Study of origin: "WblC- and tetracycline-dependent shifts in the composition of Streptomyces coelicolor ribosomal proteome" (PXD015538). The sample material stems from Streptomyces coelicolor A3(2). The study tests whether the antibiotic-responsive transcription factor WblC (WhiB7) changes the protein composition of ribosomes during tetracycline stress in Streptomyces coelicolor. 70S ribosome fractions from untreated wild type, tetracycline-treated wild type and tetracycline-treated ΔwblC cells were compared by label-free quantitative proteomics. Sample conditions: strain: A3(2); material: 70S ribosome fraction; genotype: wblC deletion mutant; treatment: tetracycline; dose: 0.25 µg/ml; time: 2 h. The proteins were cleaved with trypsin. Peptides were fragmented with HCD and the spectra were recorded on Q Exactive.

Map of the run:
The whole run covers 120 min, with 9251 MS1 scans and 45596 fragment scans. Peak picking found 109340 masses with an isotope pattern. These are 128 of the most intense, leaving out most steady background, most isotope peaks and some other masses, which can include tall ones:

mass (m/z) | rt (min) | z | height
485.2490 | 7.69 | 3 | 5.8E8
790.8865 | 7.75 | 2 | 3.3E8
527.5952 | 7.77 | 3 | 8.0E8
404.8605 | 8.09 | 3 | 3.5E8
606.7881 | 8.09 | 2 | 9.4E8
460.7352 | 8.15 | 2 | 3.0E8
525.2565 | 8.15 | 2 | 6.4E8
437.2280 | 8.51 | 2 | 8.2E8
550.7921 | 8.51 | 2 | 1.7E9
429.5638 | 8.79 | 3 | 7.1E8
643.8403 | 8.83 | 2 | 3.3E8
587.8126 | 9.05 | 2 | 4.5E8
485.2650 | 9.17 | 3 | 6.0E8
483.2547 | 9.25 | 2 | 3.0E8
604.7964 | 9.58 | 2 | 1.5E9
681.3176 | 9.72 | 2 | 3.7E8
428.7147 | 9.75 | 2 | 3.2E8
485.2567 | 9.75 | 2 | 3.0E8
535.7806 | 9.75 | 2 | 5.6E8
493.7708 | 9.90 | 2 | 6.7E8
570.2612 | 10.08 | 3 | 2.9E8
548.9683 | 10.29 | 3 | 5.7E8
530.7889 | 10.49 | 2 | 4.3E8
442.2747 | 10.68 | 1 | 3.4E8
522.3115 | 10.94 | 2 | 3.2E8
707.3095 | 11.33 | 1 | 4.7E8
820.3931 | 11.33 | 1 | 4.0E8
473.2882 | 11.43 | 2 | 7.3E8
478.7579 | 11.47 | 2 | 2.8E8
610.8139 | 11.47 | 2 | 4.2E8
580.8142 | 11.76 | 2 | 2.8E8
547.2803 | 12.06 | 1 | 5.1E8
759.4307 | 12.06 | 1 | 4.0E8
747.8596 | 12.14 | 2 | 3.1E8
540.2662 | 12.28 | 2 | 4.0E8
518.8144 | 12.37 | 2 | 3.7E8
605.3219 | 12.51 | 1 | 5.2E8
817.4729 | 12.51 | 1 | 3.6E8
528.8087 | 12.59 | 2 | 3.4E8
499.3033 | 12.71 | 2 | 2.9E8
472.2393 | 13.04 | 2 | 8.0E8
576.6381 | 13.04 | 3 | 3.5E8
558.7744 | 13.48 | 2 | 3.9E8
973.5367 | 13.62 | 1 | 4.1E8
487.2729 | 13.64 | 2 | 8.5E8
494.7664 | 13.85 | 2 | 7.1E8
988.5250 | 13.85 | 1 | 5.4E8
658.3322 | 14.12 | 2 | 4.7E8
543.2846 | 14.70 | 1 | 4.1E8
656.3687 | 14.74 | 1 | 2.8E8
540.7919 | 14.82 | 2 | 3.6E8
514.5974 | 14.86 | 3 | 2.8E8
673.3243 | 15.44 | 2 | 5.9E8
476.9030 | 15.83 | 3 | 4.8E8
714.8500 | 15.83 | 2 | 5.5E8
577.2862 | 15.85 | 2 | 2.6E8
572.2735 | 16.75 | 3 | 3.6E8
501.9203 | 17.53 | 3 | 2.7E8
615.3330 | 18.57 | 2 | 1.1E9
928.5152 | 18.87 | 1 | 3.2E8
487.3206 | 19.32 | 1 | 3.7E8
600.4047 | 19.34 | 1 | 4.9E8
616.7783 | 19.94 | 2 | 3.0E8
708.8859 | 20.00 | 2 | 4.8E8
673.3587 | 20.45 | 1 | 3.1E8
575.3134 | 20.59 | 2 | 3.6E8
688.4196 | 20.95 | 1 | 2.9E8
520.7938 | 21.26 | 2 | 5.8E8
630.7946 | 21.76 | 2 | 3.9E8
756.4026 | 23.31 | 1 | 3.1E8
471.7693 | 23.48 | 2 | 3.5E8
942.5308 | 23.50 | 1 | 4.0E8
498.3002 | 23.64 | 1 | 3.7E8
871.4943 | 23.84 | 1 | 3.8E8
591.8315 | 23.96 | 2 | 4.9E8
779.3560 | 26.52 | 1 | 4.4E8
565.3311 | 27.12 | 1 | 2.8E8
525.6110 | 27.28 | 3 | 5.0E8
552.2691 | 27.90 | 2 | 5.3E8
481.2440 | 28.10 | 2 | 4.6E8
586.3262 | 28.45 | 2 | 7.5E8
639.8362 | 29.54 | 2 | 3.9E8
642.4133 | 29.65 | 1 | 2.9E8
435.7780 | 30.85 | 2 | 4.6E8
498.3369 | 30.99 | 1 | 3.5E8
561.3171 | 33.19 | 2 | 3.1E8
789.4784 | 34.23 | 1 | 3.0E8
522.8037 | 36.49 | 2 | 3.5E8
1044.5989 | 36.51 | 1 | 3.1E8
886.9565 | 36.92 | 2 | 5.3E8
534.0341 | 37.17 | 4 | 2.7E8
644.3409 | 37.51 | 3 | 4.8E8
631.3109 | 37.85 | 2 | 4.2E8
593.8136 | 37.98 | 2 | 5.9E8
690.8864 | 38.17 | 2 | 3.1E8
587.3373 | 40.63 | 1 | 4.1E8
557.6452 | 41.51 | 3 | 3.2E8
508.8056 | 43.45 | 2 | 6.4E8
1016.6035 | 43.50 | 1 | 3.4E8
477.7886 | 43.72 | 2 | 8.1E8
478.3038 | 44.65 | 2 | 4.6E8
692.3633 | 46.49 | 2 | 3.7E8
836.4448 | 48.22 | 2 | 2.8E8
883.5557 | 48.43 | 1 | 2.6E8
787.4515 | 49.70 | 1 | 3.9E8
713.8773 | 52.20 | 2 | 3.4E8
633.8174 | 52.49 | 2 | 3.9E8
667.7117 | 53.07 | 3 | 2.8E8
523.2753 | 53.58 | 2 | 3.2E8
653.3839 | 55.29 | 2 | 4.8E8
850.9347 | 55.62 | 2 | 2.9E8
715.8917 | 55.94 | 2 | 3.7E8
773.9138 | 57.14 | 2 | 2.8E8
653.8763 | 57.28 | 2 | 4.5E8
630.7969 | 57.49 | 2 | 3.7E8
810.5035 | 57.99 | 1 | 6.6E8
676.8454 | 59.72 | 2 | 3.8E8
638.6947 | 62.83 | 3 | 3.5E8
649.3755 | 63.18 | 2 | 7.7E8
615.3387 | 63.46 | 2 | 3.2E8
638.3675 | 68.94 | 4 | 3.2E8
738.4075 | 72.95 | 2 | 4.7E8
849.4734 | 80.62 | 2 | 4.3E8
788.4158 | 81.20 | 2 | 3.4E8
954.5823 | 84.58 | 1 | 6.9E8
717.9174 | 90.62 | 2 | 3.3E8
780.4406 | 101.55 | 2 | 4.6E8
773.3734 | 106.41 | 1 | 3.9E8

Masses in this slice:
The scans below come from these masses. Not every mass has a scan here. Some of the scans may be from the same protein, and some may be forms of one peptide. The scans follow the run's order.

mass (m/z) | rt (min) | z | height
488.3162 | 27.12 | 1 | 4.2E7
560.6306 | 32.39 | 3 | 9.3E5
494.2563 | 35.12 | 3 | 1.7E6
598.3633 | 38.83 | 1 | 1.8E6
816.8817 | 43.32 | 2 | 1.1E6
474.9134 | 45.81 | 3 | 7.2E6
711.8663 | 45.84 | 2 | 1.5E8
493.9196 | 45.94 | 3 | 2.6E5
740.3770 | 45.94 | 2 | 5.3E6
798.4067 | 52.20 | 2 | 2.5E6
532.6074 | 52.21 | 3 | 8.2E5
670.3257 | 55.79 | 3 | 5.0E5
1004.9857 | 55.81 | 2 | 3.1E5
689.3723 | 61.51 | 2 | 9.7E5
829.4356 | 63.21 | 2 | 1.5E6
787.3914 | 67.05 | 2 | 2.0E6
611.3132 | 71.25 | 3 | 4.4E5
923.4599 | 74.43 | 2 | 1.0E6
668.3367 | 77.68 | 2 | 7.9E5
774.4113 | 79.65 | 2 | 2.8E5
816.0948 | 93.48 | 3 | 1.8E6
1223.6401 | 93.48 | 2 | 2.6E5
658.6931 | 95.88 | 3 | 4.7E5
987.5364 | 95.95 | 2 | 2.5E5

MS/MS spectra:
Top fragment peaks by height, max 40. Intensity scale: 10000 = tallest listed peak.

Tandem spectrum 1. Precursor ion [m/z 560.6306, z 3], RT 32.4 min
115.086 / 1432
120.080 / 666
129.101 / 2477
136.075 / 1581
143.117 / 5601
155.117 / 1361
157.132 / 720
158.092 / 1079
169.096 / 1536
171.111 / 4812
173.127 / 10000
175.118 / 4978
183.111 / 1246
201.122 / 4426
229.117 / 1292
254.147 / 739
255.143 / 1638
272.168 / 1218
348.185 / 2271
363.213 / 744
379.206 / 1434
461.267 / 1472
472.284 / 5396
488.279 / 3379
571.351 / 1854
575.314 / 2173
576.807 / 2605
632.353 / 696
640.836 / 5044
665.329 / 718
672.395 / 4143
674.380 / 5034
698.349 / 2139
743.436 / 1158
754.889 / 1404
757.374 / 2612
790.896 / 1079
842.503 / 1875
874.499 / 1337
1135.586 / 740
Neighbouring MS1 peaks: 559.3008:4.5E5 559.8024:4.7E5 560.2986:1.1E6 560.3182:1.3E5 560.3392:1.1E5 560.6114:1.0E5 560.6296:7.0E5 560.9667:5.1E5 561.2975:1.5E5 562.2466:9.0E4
Candidate peptides: {"VALDGAPAARPGDLAER selected as M+1": 0.90}
Protein: Uridine kinase (SCO1975, Q93JI7)
Assigned peaks:
m/z 175.118: y(1)
m/z 488.279: y(4)
m/z 757.374: y(7)
m/z 576.807: y(11)(2+)
m/z 640.836: y(13)(2+)
m/z 698.349: y(14)(2+)
m/z 754.889: y(15)(2+)
m/z 171.111: b(2)
m/z 158.092: y(1)-17
m/z 1135.586: y(11)-17
m/z 143.117: a(2)

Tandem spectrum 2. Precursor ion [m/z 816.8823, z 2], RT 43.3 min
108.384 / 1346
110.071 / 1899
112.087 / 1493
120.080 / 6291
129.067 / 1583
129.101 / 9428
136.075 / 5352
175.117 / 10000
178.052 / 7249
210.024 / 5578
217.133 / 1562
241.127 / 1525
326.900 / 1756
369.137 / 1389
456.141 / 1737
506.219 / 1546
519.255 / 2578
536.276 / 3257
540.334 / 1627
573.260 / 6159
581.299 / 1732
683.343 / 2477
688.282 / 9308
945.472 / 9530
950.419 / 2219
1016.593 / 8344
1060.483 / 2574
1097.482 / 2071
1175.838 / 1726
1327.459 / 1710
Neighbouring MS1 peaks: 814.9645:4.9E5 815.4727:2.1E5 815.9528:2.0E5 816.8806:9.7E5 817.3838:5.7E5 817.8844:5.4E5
Candidate peptides: {"ATREDDYVFPTYR": 0.90}
Protein: Branched-chain alpha keto acid dehydrogenase E1 alpha subunit (bkdA1, Q9XA60)
Assigned peaks:
m/z 175.117: y(1)
m/z 536.276: y(4)
m/z 683.343: y(5)
m/z 945.472: y(7)
m/z 1060.483: y(8)
m/z 573.260: b(5)
m/z 688.282: b(6)
m/z 950.419: b(8)
m/z 1097.482: b(9)
m/z 519.255: y(4)-17
m/z 112.087: immonium R-17
m/z 120.080: immonium F
m/z 136.075: immonium Y

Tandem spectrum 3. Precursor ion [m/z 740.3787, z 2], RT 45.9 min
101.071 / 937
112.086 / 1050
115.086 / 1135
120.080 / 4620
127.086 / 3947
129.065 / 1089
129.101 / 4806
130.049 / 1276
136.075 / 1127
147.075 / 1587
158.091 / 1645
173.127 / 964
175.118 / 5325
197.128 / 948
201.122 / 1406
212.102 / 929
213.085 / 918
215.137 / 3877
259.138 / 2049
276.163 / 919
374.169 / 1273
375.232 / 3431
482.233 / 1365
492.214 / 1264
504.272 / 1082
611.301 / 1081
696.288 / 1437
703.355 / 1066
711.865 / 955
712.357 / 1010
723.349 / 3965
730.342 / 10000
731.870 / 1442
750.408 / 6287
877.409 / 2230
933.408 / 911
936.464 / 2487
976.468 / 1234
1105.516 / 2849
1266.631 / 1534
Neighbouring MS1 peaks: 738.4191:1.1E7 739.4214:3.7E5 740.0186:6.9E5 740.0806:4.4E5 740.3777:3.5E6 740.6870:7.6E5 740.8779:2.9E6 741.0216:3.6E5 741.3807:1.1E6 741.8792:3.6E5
Candidate peptides: {"(+57.02)-RGSSVADFVEVTR": 0.75, "another sequence or form": 0.25}
Protein: Large ribosomal subunit protein uL2 (rplB, Q9L0D7), if the peptide is right
Assigned peaks:
m/z 175.118: y(1)
m/z 276.163: y(2)
m/z 375.232: y(3)
m/z 504.272: y(4)
m/z 750.408: y(6)
m/z 936.464: y(8)
m/z 1266.631: y(12)
m/z 730.342: b(7)
m/z 877.409: b(8)
m/z 976.468: b(9)
m/z 1105.516: b(10)
m/z 158.091: y(1)-17
m/z 259.138: y(2)-17
m/z 173.127: internal-VT-28
m/z 201.122: internal-VT
m/z 112.086: immonium R-17
m/z 120.080: immonium F

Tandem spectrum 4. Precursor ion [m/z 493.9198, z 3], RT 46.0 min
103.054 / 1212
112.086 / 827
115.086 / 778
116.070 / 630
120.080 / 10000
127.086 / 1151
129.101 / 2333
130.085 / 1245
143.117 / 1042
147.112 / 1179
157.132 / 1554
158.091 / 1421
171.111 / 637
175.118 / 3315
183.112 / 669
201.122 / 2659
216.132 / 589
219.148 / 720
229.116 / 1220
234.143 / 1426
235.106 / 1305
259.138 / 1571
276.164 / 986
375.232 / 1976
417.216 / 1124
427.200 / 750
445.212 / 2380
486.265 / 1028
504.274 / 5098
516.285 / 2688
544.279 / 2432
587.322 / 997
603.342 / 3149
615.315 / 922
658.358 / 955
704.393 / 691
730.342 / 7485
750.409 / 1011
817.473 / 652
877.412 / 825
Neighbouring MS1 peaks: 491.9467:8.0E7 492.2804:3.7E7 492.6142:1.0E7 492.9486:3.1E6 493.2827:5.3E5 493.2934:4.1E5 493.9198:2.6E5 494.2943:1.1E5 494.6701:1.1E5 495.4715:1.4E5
Candidate peptides: {"(+57.02)-RGSSVADFVEVTR": 0.70, "another sequence or form": 0.30}
Protein: Large ribosomal subunit protein uL2 (rplB, Q9L0D7), if the peptide is right
Assigned peaks:
m/z 175.118: y(1)
m/z 276.164: y(2)
m/z 375.232: y(3)
m/z 504.274: y(4)
m/z 603.342: y(5)
m/z 750.409: y(6)
m/z 445.212: b(4)
m/z 544.279: b(5)
m/z 615.315: b(6)
m/z 730.342: b(7)
m/z 877.412: b(8)
m/z 158.091: y(1)-17
m/z 259.138: y(2)-17
m/z 486.265: y(4)-18
m/z 427.200: b(4)-18
m/z 417.216: a(4)
m/z 516.285: a(5)
m/z 587.322: a(6)
m/z 143.117: internal-VA-28
m/z 171.111: internal-VA
m/z 183.112: internal-VT-18
m/z 201.122: internal-VT
m/z 229.116: internal-VE
m/z 112.086: immonium R-17
m/z 120.080: immonium F

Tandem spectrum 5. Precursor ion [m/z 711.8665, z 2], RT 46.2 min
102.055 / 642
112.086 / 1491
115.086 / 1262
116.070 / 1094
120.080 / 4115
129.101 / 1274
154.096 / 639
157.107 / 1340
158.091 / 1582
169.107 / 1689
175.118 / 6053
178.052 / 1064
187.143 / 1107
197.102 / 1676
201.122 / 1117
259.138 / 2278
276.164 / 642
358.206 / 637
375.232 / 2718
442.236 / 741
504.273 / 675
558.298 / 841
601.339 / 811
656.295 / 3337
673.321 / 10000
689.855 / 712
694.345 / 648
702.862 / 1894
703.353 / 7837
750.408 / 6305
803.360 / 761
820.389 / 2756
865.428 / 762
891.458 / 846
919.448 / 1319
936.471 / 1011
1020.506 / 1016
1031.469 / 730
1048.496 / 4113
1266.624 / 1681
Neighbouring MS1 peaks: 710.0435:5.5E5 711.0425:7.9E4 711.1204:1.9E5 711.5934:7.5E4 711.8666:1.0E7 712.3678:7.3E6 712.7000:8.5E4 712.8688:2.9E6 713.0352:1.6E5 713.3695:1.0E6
Candidate peptides: {"RGSSVADFVEVTR": 0.99}
Protein: Large ribosomal subunit protein uL2 (rplB, Q9L0D7)
Assigned peaks:
m/z 175.118: y(1)
m/z 276.164: y(2)
m/z 375.232: y(3)
m/z 504.273: y(4)
m/z 750.408: y(6)
m/z 865.428: y(7)
m/z 936.471: y(8)
m/z 1266.624: y(12)
m/z 558.298: b(6)
m/z 673.321: b(7)
m/z 820.389: b(8)
m/z 919.448: b(9)
m/z 1048.496: b(10)
m/z 157.107: y(1)-18
m/z 158.091: y(1)-17
m/z 259.138: y(2)-17
m/z 358.206: y(3)-17
m/z 197.102: b(2)-17
m/z 656.295: b(7)-17
m/z 803.360: b(8)-17
m/z 1031.469: b(10)-17
m/z 891.458: a(9)
m/z 1020.506: a(10)
m/z 702.862: parent-18(2+)
m/z 703.353: parent-17(2+)
m/z 201.122: internal-VT
m/z 102.055: immonium E
m/z 112.086: immonium R-17
m/z 120.080: immonium F

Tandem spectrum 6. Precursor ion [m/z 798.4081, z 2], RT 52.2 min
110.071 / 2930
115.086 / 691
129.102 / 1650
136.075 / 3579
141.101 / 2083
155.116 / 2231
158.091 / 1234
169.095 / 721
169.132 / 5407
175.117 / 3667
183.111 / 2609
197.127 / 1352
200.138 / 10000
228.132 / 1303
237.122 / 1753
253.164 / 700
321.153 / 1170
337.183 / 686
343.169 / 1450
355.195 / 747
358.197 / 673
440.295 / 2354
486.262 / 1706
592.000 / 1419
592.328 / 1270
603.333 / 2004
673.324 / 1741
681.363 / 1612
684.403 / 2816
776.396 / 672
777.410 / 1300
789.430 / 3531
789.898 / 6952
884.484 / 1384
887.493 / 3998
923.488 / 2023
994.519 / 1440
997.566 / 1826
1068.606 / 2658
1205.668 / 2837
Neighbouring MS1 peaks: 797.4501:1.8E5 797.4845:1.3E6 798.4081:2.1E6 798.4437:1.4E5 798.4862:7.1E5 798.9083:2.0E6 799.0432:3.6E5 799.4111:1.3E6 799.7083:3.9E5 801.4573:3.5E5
Candidate peptides: {"RGEGPALIEAYTYR": 0.90}
Protein: Branched-chain alpha keto acid dehydrogenase E1 alpha subunit (bkdA1, Q9XA60)
Assigned peaks:
m/z 175.117: y(1)
m/z 673.324: y(5)
m/z 343.169: b(3)
m/z 681.363: b(7)
m/z 923.488: b(9)
m/z 994.519: b(10)
m/z 158.091: y(1)-17
m/z 321.153: y(2)-17
m/z 789.898: parent-17(2+)
m/z 136.075: immonium Y

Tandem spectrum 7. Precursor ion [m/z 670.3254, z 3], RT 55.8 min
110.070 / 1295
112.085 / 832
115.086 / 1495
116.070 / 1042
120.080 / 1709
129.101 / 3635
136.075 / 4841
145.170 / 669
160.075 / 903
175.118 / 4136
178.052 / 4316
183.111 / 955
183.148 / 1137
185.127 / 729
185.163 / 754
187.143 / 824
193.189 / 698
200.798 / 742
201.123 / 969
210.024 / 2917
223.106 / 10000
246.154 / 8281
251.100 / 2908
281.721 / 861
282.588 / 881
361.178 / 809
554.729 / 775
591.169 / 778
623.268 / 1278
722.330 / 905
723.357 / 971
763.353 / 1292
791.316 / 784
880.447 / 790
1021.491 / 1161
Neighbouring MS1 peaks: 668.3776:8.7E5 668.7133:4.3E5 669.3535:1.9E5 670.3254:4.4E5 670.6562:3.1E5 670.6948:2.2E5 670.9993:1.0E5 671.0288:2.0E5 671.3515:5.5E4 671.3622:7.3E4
Candidate peptides: {"SYALGRDPQGELVFDDAR": 0.90}
Protein: ABC transporter ATP-binding protein (SCO1806, Q9AJX1)
Assigned peaks:
m/z 175.118: y(1)
m/z 246.154: y(2)
m/z 361.178: y(3)
m/z 623.268: y(5)
m/z 722.330: y(6)
m/z 1021.491: y(9)
m/z 251.100: b(2)
m/z 763.353: b(7)
m/z 223.106: a(2)
m/z 185.127: internal-AL
m/z 112.085: immonium R-17
m/z 120.080: immonium F
m/z 136.075: immonium Y

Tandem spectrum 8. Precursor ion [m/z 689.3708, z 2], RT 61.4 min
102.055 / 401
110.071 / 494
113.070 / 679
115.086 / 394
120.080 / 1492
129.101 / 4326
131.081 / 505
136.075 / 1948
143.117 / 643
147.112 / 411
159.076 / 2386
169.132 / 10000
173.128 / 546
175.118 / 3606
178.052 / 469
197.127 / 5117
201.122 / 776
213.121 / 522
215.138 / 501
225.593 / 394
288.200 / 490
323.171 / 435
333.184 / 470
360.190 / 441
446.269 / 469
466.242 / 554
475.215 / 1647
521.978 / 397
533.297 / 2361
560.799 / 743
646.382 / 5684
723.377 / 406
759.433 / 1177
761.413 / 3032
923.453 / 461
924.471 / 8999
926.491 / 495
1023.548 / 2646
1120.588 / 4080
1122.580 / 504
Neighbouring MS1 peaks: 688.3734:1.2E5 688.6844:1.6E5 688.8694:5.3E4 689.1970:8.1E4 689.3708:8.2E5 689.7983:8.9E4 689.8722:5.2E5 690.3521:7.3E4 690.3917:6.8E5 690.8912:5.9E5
Candidate peptides: {"TGVPVYDISLSAR": 0.99}
Protein: ATP-binding protein (SCO4909, Q9AD86)
Assigned peaks:
m/z 175.118: y(1)
m/z 333.184: y(3)
m/z 446.269: y(4)
m/z 533.297: y(5)
m/z 646.382: y(6)
m/z 761.413: y(7)
m/z 924.471: y(8)
m/z 1023.548: y(9)
m/z 1120.588: y(10)
m/z 560.799: y(10)(2+)
m/z 159.076: b(2)
m/z 131.081: a(2)
m/z 169.132: internal-VP-28
m/z 173.128: internal-IS-28
m/z 197.127: internal-VP
m/z 201.122: internal-IS
m/z 360.190: internal-PVY
m/z 475.215: internal-PVYD
m/z 136.075: immonium Y

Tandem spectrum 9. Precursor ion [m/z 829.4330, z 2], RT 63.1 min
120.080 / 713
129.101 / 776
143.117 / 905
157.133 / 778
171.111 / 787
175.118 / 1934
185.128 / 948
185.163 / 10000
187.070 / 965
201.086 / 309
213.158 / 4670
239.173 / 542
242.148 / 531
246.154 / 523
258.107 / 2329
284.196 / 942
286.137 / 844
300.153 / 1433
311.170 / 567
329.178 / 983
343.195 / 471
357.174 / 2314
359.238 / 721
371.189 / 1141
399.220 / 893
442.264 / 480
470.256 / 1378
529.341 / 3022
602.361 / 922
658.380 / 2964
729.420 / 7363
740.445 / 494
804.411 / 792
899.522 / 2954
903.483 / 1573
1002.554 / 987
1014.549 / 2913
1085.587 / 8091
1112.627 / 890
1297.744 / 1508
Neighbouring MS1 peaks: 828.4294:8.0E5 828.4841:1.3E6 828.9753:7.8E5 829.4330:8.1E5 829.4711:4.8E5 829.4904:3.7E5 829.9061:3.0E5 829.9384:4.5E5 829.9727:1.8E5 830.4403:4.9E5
Candidate peptides: {"ALENDLVVSDLQVSR": 0.90}
Protein: ABC transporter ATP-binding protein (SCO1806, Q9AJX1)
Assigned peaks:
m/z 175.118: y(1)
m/z 602.361: y(5)
m/z 804.411: y(7)
m/z 903.483: y(8)
m/z 1002.554: y(9)
m/z 185.128: b(2)
m/z 157.133: a(2)

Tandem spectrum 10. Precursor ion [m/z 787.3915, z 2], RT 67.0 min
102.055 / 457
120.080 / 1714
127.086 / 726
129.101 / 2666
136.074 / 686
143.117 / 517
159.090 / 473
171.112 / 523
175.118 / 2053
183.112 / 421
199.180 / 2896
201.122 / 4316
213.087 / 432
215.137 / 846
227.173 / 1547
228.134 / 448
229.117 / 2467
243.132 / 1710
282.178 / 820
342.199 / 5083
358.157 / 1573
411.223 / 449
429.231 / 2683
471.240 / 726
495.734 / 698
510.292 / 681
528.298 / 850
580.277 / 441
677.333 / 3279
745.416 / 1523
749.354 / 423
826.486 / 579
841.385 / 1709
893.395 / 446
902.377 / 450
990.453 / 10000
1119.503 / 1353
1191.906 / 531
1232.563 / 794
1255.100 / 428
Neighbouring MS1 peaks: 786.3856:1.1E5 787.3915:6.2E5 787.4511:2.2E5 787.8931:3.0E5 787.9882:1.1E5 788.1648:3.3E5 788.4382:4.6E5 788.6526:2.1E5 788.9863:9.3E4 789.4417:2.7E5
Candidate peptides: {"LLDLEPTDGSAWTR": 0.99}
Protein: Uridine kinase (SCO1975, Q93JI7)
Assigned peaks:
m/z 175.118: y(1)
m/z 677.333: y(6)
m/z 893.395: y(8)
m/z 990.453: y(9)
m/z 495.734: y(9)(2+)
m/z 1119.503: y(10)
m/z 1232.563: y(11)
m/z 227.173: b(2)
m/z 342.199: b(3)
m/z 199.180: a(2)
m/z 201.122: internal-LD-28
m/z 215.137: internal-LE-28
m/z 229.117: internal-LD
m/z 243.132: internal-LE
m/z 358.157: internal-DLE
m/z 471.240: internal-LDLE
m/z 102.055: immonium E
m/z 159.090: immonium W

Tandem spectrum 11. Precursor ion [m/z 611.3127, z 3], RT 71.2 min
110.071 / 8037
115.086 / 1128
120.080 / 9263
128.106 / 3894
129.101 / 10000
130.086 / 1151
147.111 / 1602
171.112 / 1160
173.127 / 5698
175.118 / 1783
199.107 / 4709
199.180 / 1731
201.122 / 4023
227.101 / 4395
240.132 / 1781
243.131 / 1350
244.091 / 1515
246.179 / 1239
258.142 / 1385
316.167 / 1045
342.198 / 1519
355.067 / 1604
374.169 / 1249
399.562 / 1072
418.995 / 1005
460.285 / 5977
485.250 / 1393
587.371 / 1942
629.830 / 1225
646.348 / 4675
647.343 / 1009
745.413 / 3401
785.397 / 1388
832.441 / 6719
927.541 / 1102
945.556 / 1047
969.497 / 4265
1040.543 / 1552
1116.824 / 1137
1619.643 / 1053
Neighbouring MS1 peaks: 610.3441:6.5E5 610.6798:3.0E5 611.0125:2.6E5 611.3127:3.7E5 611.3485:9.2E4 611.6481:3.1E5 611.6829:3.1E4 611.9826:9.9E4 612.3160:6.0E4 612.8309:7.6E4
Candidate peptides: {"VTPEFFAAHSVADLATR": 0.99}
Protein: Formate dehydrogenase (SCO2004, Q9S2J9)
Assigned peaks:
m/z 175.118: y(1)
m/z 460.285: y(4)
m/z 646.348: y(6)
m/z 745.413: y(7)
m/z 832.441: y(8)
m/z 969.497: y(9)
m/z 485.250: y(9)(2+)
m/z 1040.543: y(10)
m/z 629.830: y(12)(2+)
m/z 201.122: b(2)
m/z 173.127: a(2)
m/z 171.112: internal-VA
m/z 199.107: internal-TP
m/z 227.101: internal-PE
m/z 240.132: internal-SVA-18
m/z 258.142: internal-SVA
m/z 374.169: internal-PEF
m/z 110.071: immonium H
m/z 120.080: immonium F

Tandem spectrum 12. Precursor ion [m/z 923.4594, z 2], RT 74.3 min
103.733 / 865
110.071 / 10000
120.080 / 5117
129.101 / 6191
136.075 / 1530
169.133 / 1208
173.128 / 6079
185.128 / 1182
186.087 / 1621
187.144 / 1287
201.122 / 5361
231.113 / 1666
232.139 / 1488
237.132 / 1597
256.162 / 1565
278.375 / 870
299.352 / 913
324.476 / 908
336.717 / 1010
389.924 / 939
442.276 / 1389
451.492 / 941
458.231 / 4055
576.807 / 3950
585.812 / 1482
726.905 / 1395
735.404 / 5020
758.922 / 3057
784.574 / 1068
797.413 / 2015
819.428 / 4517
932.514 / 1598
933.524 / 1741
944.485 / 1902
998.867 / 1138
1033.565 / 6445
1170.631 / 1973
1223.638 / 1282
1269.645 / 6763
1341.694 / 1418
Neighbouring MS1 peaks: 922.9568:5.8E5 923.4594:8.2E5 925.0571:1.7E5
Candidate peptides: {"ANFTAAPVEFPELPEGR selected as M+1": 0.85, "another sequence or form": 0.15}
Protein: Formate dehydrogenase (SCO2004, Q9S2J9)
Assigned peaks:
m/z 232.139: y(2)
m/z 458.231: y(4)
m/z 797.413: y(7)
m/z 944.485: y(8)
m/z 1269.645: y(11)
m/z 186.087: b(2)
m/z 120.080: immonium F

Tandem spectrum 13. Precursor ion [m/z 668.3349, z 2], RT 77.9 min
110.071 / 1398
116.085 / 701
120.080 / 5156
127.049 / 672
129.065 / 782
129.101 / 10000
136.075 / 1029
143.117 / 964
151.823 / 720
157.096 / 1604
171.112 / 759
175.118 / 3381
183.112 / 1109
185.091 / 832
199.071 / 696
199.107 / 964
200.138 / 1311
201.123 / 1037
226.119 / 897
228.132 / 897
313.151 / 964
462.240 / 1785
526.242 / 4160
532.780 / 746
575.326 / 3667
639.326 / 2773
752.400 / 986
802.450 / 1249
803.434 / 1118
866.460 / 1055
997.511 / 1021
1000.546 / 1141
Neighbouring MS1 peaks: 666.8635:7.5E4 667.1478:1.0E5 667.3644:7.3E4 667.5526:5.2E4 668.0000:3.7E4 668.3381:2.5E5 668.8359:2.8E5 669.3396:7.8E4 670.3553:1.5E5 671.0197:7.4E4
Candidate peptides: {"GVDPTNLLGM(+15.99)FR": 0.99}
Protein: Branched-chain alpha keto acid dehydrogenase E1 alpha subunit (bkdA1, Q9XA60)
Assigned peaks:
m/z 175.118: y(1)
m/z 526.242: y(4)
m/z 639.326: y(5)
m/z 752.400: y(6)
m/z 866.460: y(7)
m/z 532.780: y(9)(2+)
m/z 157.096: b(2)
m/z 575.326: y(5)-64
m/z 802.450: y(7)-64
m/z 129.101: a(2)
m/z 143.117: internal-LG-28
m/z 171.112: internal-LG
m/z 199.107: internal-PT
m/z 200.138: internal-NL-28
m/z 228.132: internal-NL
m/z 313.151: internal-PTN
m/z 120.080: immonium F

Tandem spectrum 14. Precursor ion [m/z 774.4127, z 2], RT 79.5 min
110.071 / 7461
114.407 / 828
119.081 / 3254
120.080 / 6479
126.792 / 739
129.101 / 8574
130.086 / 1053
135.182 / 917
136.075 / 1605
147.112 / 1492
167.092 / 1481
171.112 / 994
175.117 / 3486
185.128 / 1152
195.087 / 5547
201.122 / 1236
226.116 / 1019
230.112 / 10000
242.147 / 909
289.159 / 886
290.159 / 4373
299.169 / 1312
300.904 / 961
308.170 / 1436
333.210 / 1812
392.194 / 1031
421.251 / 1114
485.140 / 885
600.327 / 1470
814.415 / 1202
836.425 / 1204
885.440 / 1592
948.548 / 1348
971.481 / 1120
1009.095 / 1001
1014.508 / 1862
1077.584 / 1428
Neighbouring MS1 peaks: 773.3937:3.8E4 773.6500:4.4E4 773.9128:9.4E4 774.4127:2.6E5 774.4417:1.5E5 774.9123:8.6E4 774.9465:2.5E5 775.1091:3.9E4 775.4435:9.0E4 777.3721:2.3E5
Candidate peptides: {"HGLLLEAPLWENR": 0.99}
Protein: Sugar ABC transporter ATP-binding protein (SCO4886, Q9AK40)
Assigned peaks:
m/z 175.117: y(1)
m/z 289.159: y(2)
m/z 814.415: y(6)
m/z 195.087: b(2)
m/z 308.170: b(3)
m/z 421.251: b(4)
m/z 290.159: b(3)-18
m/z 167.092: a(2)
m/z 110.071: immonium H
Apparently also in the isolation window: TQIKEAVQAVFSVK (2+, m/z 774.44): y(1) 147.112, b(2) 230.112, y(3) 333.210, b(5) 600.327, y(9) 948.548, y(10) 1077.584

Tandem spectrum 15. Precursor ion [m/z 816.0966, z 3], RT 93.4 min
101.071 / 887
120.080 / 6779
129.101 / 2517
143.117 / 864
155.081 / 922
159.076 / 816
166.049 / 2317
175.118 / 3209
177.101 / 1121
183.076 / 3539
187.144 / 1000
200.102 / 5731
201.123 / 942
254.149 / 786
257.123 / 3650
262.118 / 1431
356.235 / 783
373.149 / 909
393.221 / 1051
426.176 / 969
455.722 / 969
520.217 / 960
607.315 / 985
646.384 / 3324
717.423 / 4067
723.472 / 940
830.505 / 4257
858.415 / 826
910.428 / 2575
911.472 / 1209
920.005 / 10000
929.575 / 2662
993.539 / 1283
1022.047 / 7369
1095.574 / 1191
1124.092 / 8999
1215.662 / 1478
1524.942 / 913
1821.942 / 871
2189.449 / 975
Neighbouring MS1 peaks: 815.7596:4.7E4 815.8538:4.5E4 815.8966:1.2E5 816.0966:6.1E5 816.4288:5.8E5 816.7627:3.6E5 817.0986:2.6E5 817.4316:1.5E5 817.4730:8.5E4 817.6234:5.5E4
Candidate peptides: {"AQGFGFPGVRVDGNDVLASLAVTR": 0.90}
Protein: Branched-chain alpha keto acid dehydrogenase E1 alpha subunit (bkdA1, Q9XA60)
Assigned peaks:
m/z 175.118: y(1)
m/z 646.384: y(6)
m/z 717.423: y(7)
m/z 830.505: y(8)
m/z 929.575: y(9)
m/z 1215.662: y(12)
m/z 920.005: y(18)(2+)
m/z 993.539: y(19)(2+)
m/z 1022.047: y(20)(2+)
m/z 1095.574: y(21)(2+)
m/z 1124.092: y(22)(2+)
m/z 200.102: b(2)
m/z 257.123: b(3)
m/z 183.076: b(2)-17
m/z 155.081: internal-PG
m/z 159.076: internal-AS
m/z 201.123: internal-SL
m/z 254.149: internal-PGV
m/z 262.118: internal-GFG
m/z 101.071: immonium Q
m/z 120.080: immonium F

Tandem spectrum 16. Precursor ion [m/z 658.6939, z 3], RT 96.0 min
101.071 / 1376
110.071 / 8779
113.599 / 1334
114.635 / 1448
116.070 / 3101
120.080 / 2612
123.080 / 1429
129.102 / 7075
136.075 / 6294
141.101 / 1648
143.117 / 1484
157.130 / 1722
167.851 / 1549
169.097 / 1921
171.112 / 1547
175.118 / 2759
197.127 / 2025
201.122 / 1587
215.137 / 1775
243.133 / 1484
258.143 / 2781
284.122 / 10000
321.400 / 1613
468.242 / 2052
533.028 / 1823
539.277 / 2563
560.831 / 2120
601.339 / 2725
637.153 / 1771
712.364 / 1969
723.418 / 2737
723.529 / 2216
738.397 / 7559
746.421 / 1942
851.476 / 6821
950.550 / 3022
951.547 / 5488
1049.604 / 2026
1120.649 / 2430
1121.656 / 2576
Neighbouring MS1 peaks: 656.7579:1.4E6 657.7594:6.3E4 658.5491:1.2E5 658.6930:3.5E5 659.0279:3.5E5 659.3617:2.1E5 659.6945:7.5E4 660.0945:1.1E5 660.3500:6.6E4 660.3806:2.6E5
Candidate peptides: {"SGLEPADLAAVVLHQANLR": 0.90}
Protein: Beta-ketoacyl-[acyl-carrier-protein] synthase III 4 (fabH4, Q9ZBV4)
Assigned peaks:
m/z 175.118: y(1)
m/z 601.339: y(5)
m/z 738.397: y(6)
m/z 851.476: y(7)
m/z 950.550: y(8)
m/z 1049.604: y(9)
m/z 1120.649: y(10)
m/z 560.831: y(10)(2+)
m/z 258.143: b(3)
m/z 284.122: internal-PAD
m/z 468.242: internal-PADLA
m/z 539.277: internal-PADLAA
m/z 101.071: immonium Q
m/z 110.071: immonium H
m/z 1121.656: y(10)+i

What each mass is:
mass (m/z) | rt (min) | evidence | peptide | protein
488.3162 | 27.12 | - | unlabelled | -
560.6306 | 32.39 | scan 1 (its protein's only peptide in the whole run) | VALDGAPAARPGDLAER selected as M+1 | Uridine kinase (Q93JI7) (rests on one peptide)
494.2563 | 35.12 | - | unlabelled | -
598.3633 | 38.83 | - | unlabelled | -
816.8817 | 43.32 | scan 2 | ATREDDYVFPTYR | bkdA1
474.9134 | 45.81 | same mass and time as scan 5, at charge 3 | RGSSVADFVEVTR | rplB
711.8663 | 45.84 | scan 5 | RGSSVADFVEVTR | rplB
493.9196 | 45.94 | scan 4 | (+57.02)-RGSSVADFVEVTR (uncertain) | rplB, if the peptide is right
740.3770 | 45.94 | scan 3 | (+57.02)-RGSSVADFVEVTR (uncertain) | rplB, if the peptide is right
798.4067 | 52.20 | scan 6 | RGEGPALIEAYTYR | bkdA1
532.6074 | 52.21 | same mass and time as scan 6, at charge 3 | RGEGPALIEAYTYR | bkdA1
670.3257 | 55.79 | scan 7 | SYALGRDPQGELVFDDAR | ABC transporter ATP-binding protein (Q9AJX1)
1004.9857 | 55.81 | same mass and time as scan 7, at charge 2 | SYALGRDPQGELVFDDAR | ABC transporter ATP-binding protein (Q9AJX1)
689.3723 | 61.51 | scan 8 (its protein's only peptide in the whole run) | TGVPVYDISLSAR | ATP-binding protein (Q9AD86) (rests on one peptide)
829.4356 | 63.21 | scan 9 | ALENDLVVSDLQVSR | ABC transporter ATP-binding protein (Q9AJX1)
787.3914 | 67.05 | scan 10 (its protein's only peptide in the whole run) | LLDLEPTDGSAWTR | Uridine kinase (Q93JI7) (rests on one peptide)
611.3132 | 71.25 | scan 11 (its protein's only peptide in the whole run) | VTPEFFAAHSVADLATR | Formate dehydrogenase (Q9S2J9) (rests on one peptide)
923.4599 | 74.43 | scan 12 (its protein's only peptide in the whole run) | ANFTAAPVEFPELPEGR selected as M+1 | Formate dehydrogenase (Q9S2J9) (rests on one peptide)
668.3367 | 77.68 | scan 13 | GVDPTNLLGM(+15.99)FR | bkdA1
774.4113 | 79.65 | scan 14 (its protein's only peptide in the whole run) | HGLLLEAPLWENR | Sugar ABC transporter ATP-binding protein (Q9AK40) (rests on one peptide)
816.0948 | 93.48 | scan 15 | AQGFGFPGVRVDGNDVLASLAVTR | bkdA1
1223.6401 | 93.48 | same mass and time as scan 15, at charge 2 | AQGFGFPGVRVDGNDVLASLAVTR | bkdA1
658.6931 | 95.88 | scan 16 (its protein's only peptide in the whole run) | SGLEPADLAAVVLHQANLR | fabH4 (rests on one peptide)
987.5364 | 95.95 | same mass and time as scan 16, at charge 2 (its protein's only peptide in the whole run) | SGLEPADLAAVVLHQANLR | fabH4 (rests on one peptide)

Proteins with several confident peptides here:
- Scans 1 and 10: 2 peptides of Uridine kinase (SCO1975, Q93JI7). These scans cover residues 19-49 of its 210 residues.
- Scans 2, 6, 13 and 15: 4 peptides of Branched-chain alpha keto acid dehydrogenase E1 alpha subunit (bkdA1, Q9XA60). These scans cover residues 135-147, 156-167, 266-289 and 297-310 of its 417 residues.
- Scans 7 and 9: 2 peptides of ABC transporter ATP-binding protein (SCO1806, Q9AJX1). These scans cover residues 24-41 and 224-238 of its 876 residues.
- Scans 11 and 12: 2 peptides of Formate dehydrogenase (SCO2004, Q9S2J9). These scans cover residues 94-110 and 625-641 of its 759 residues.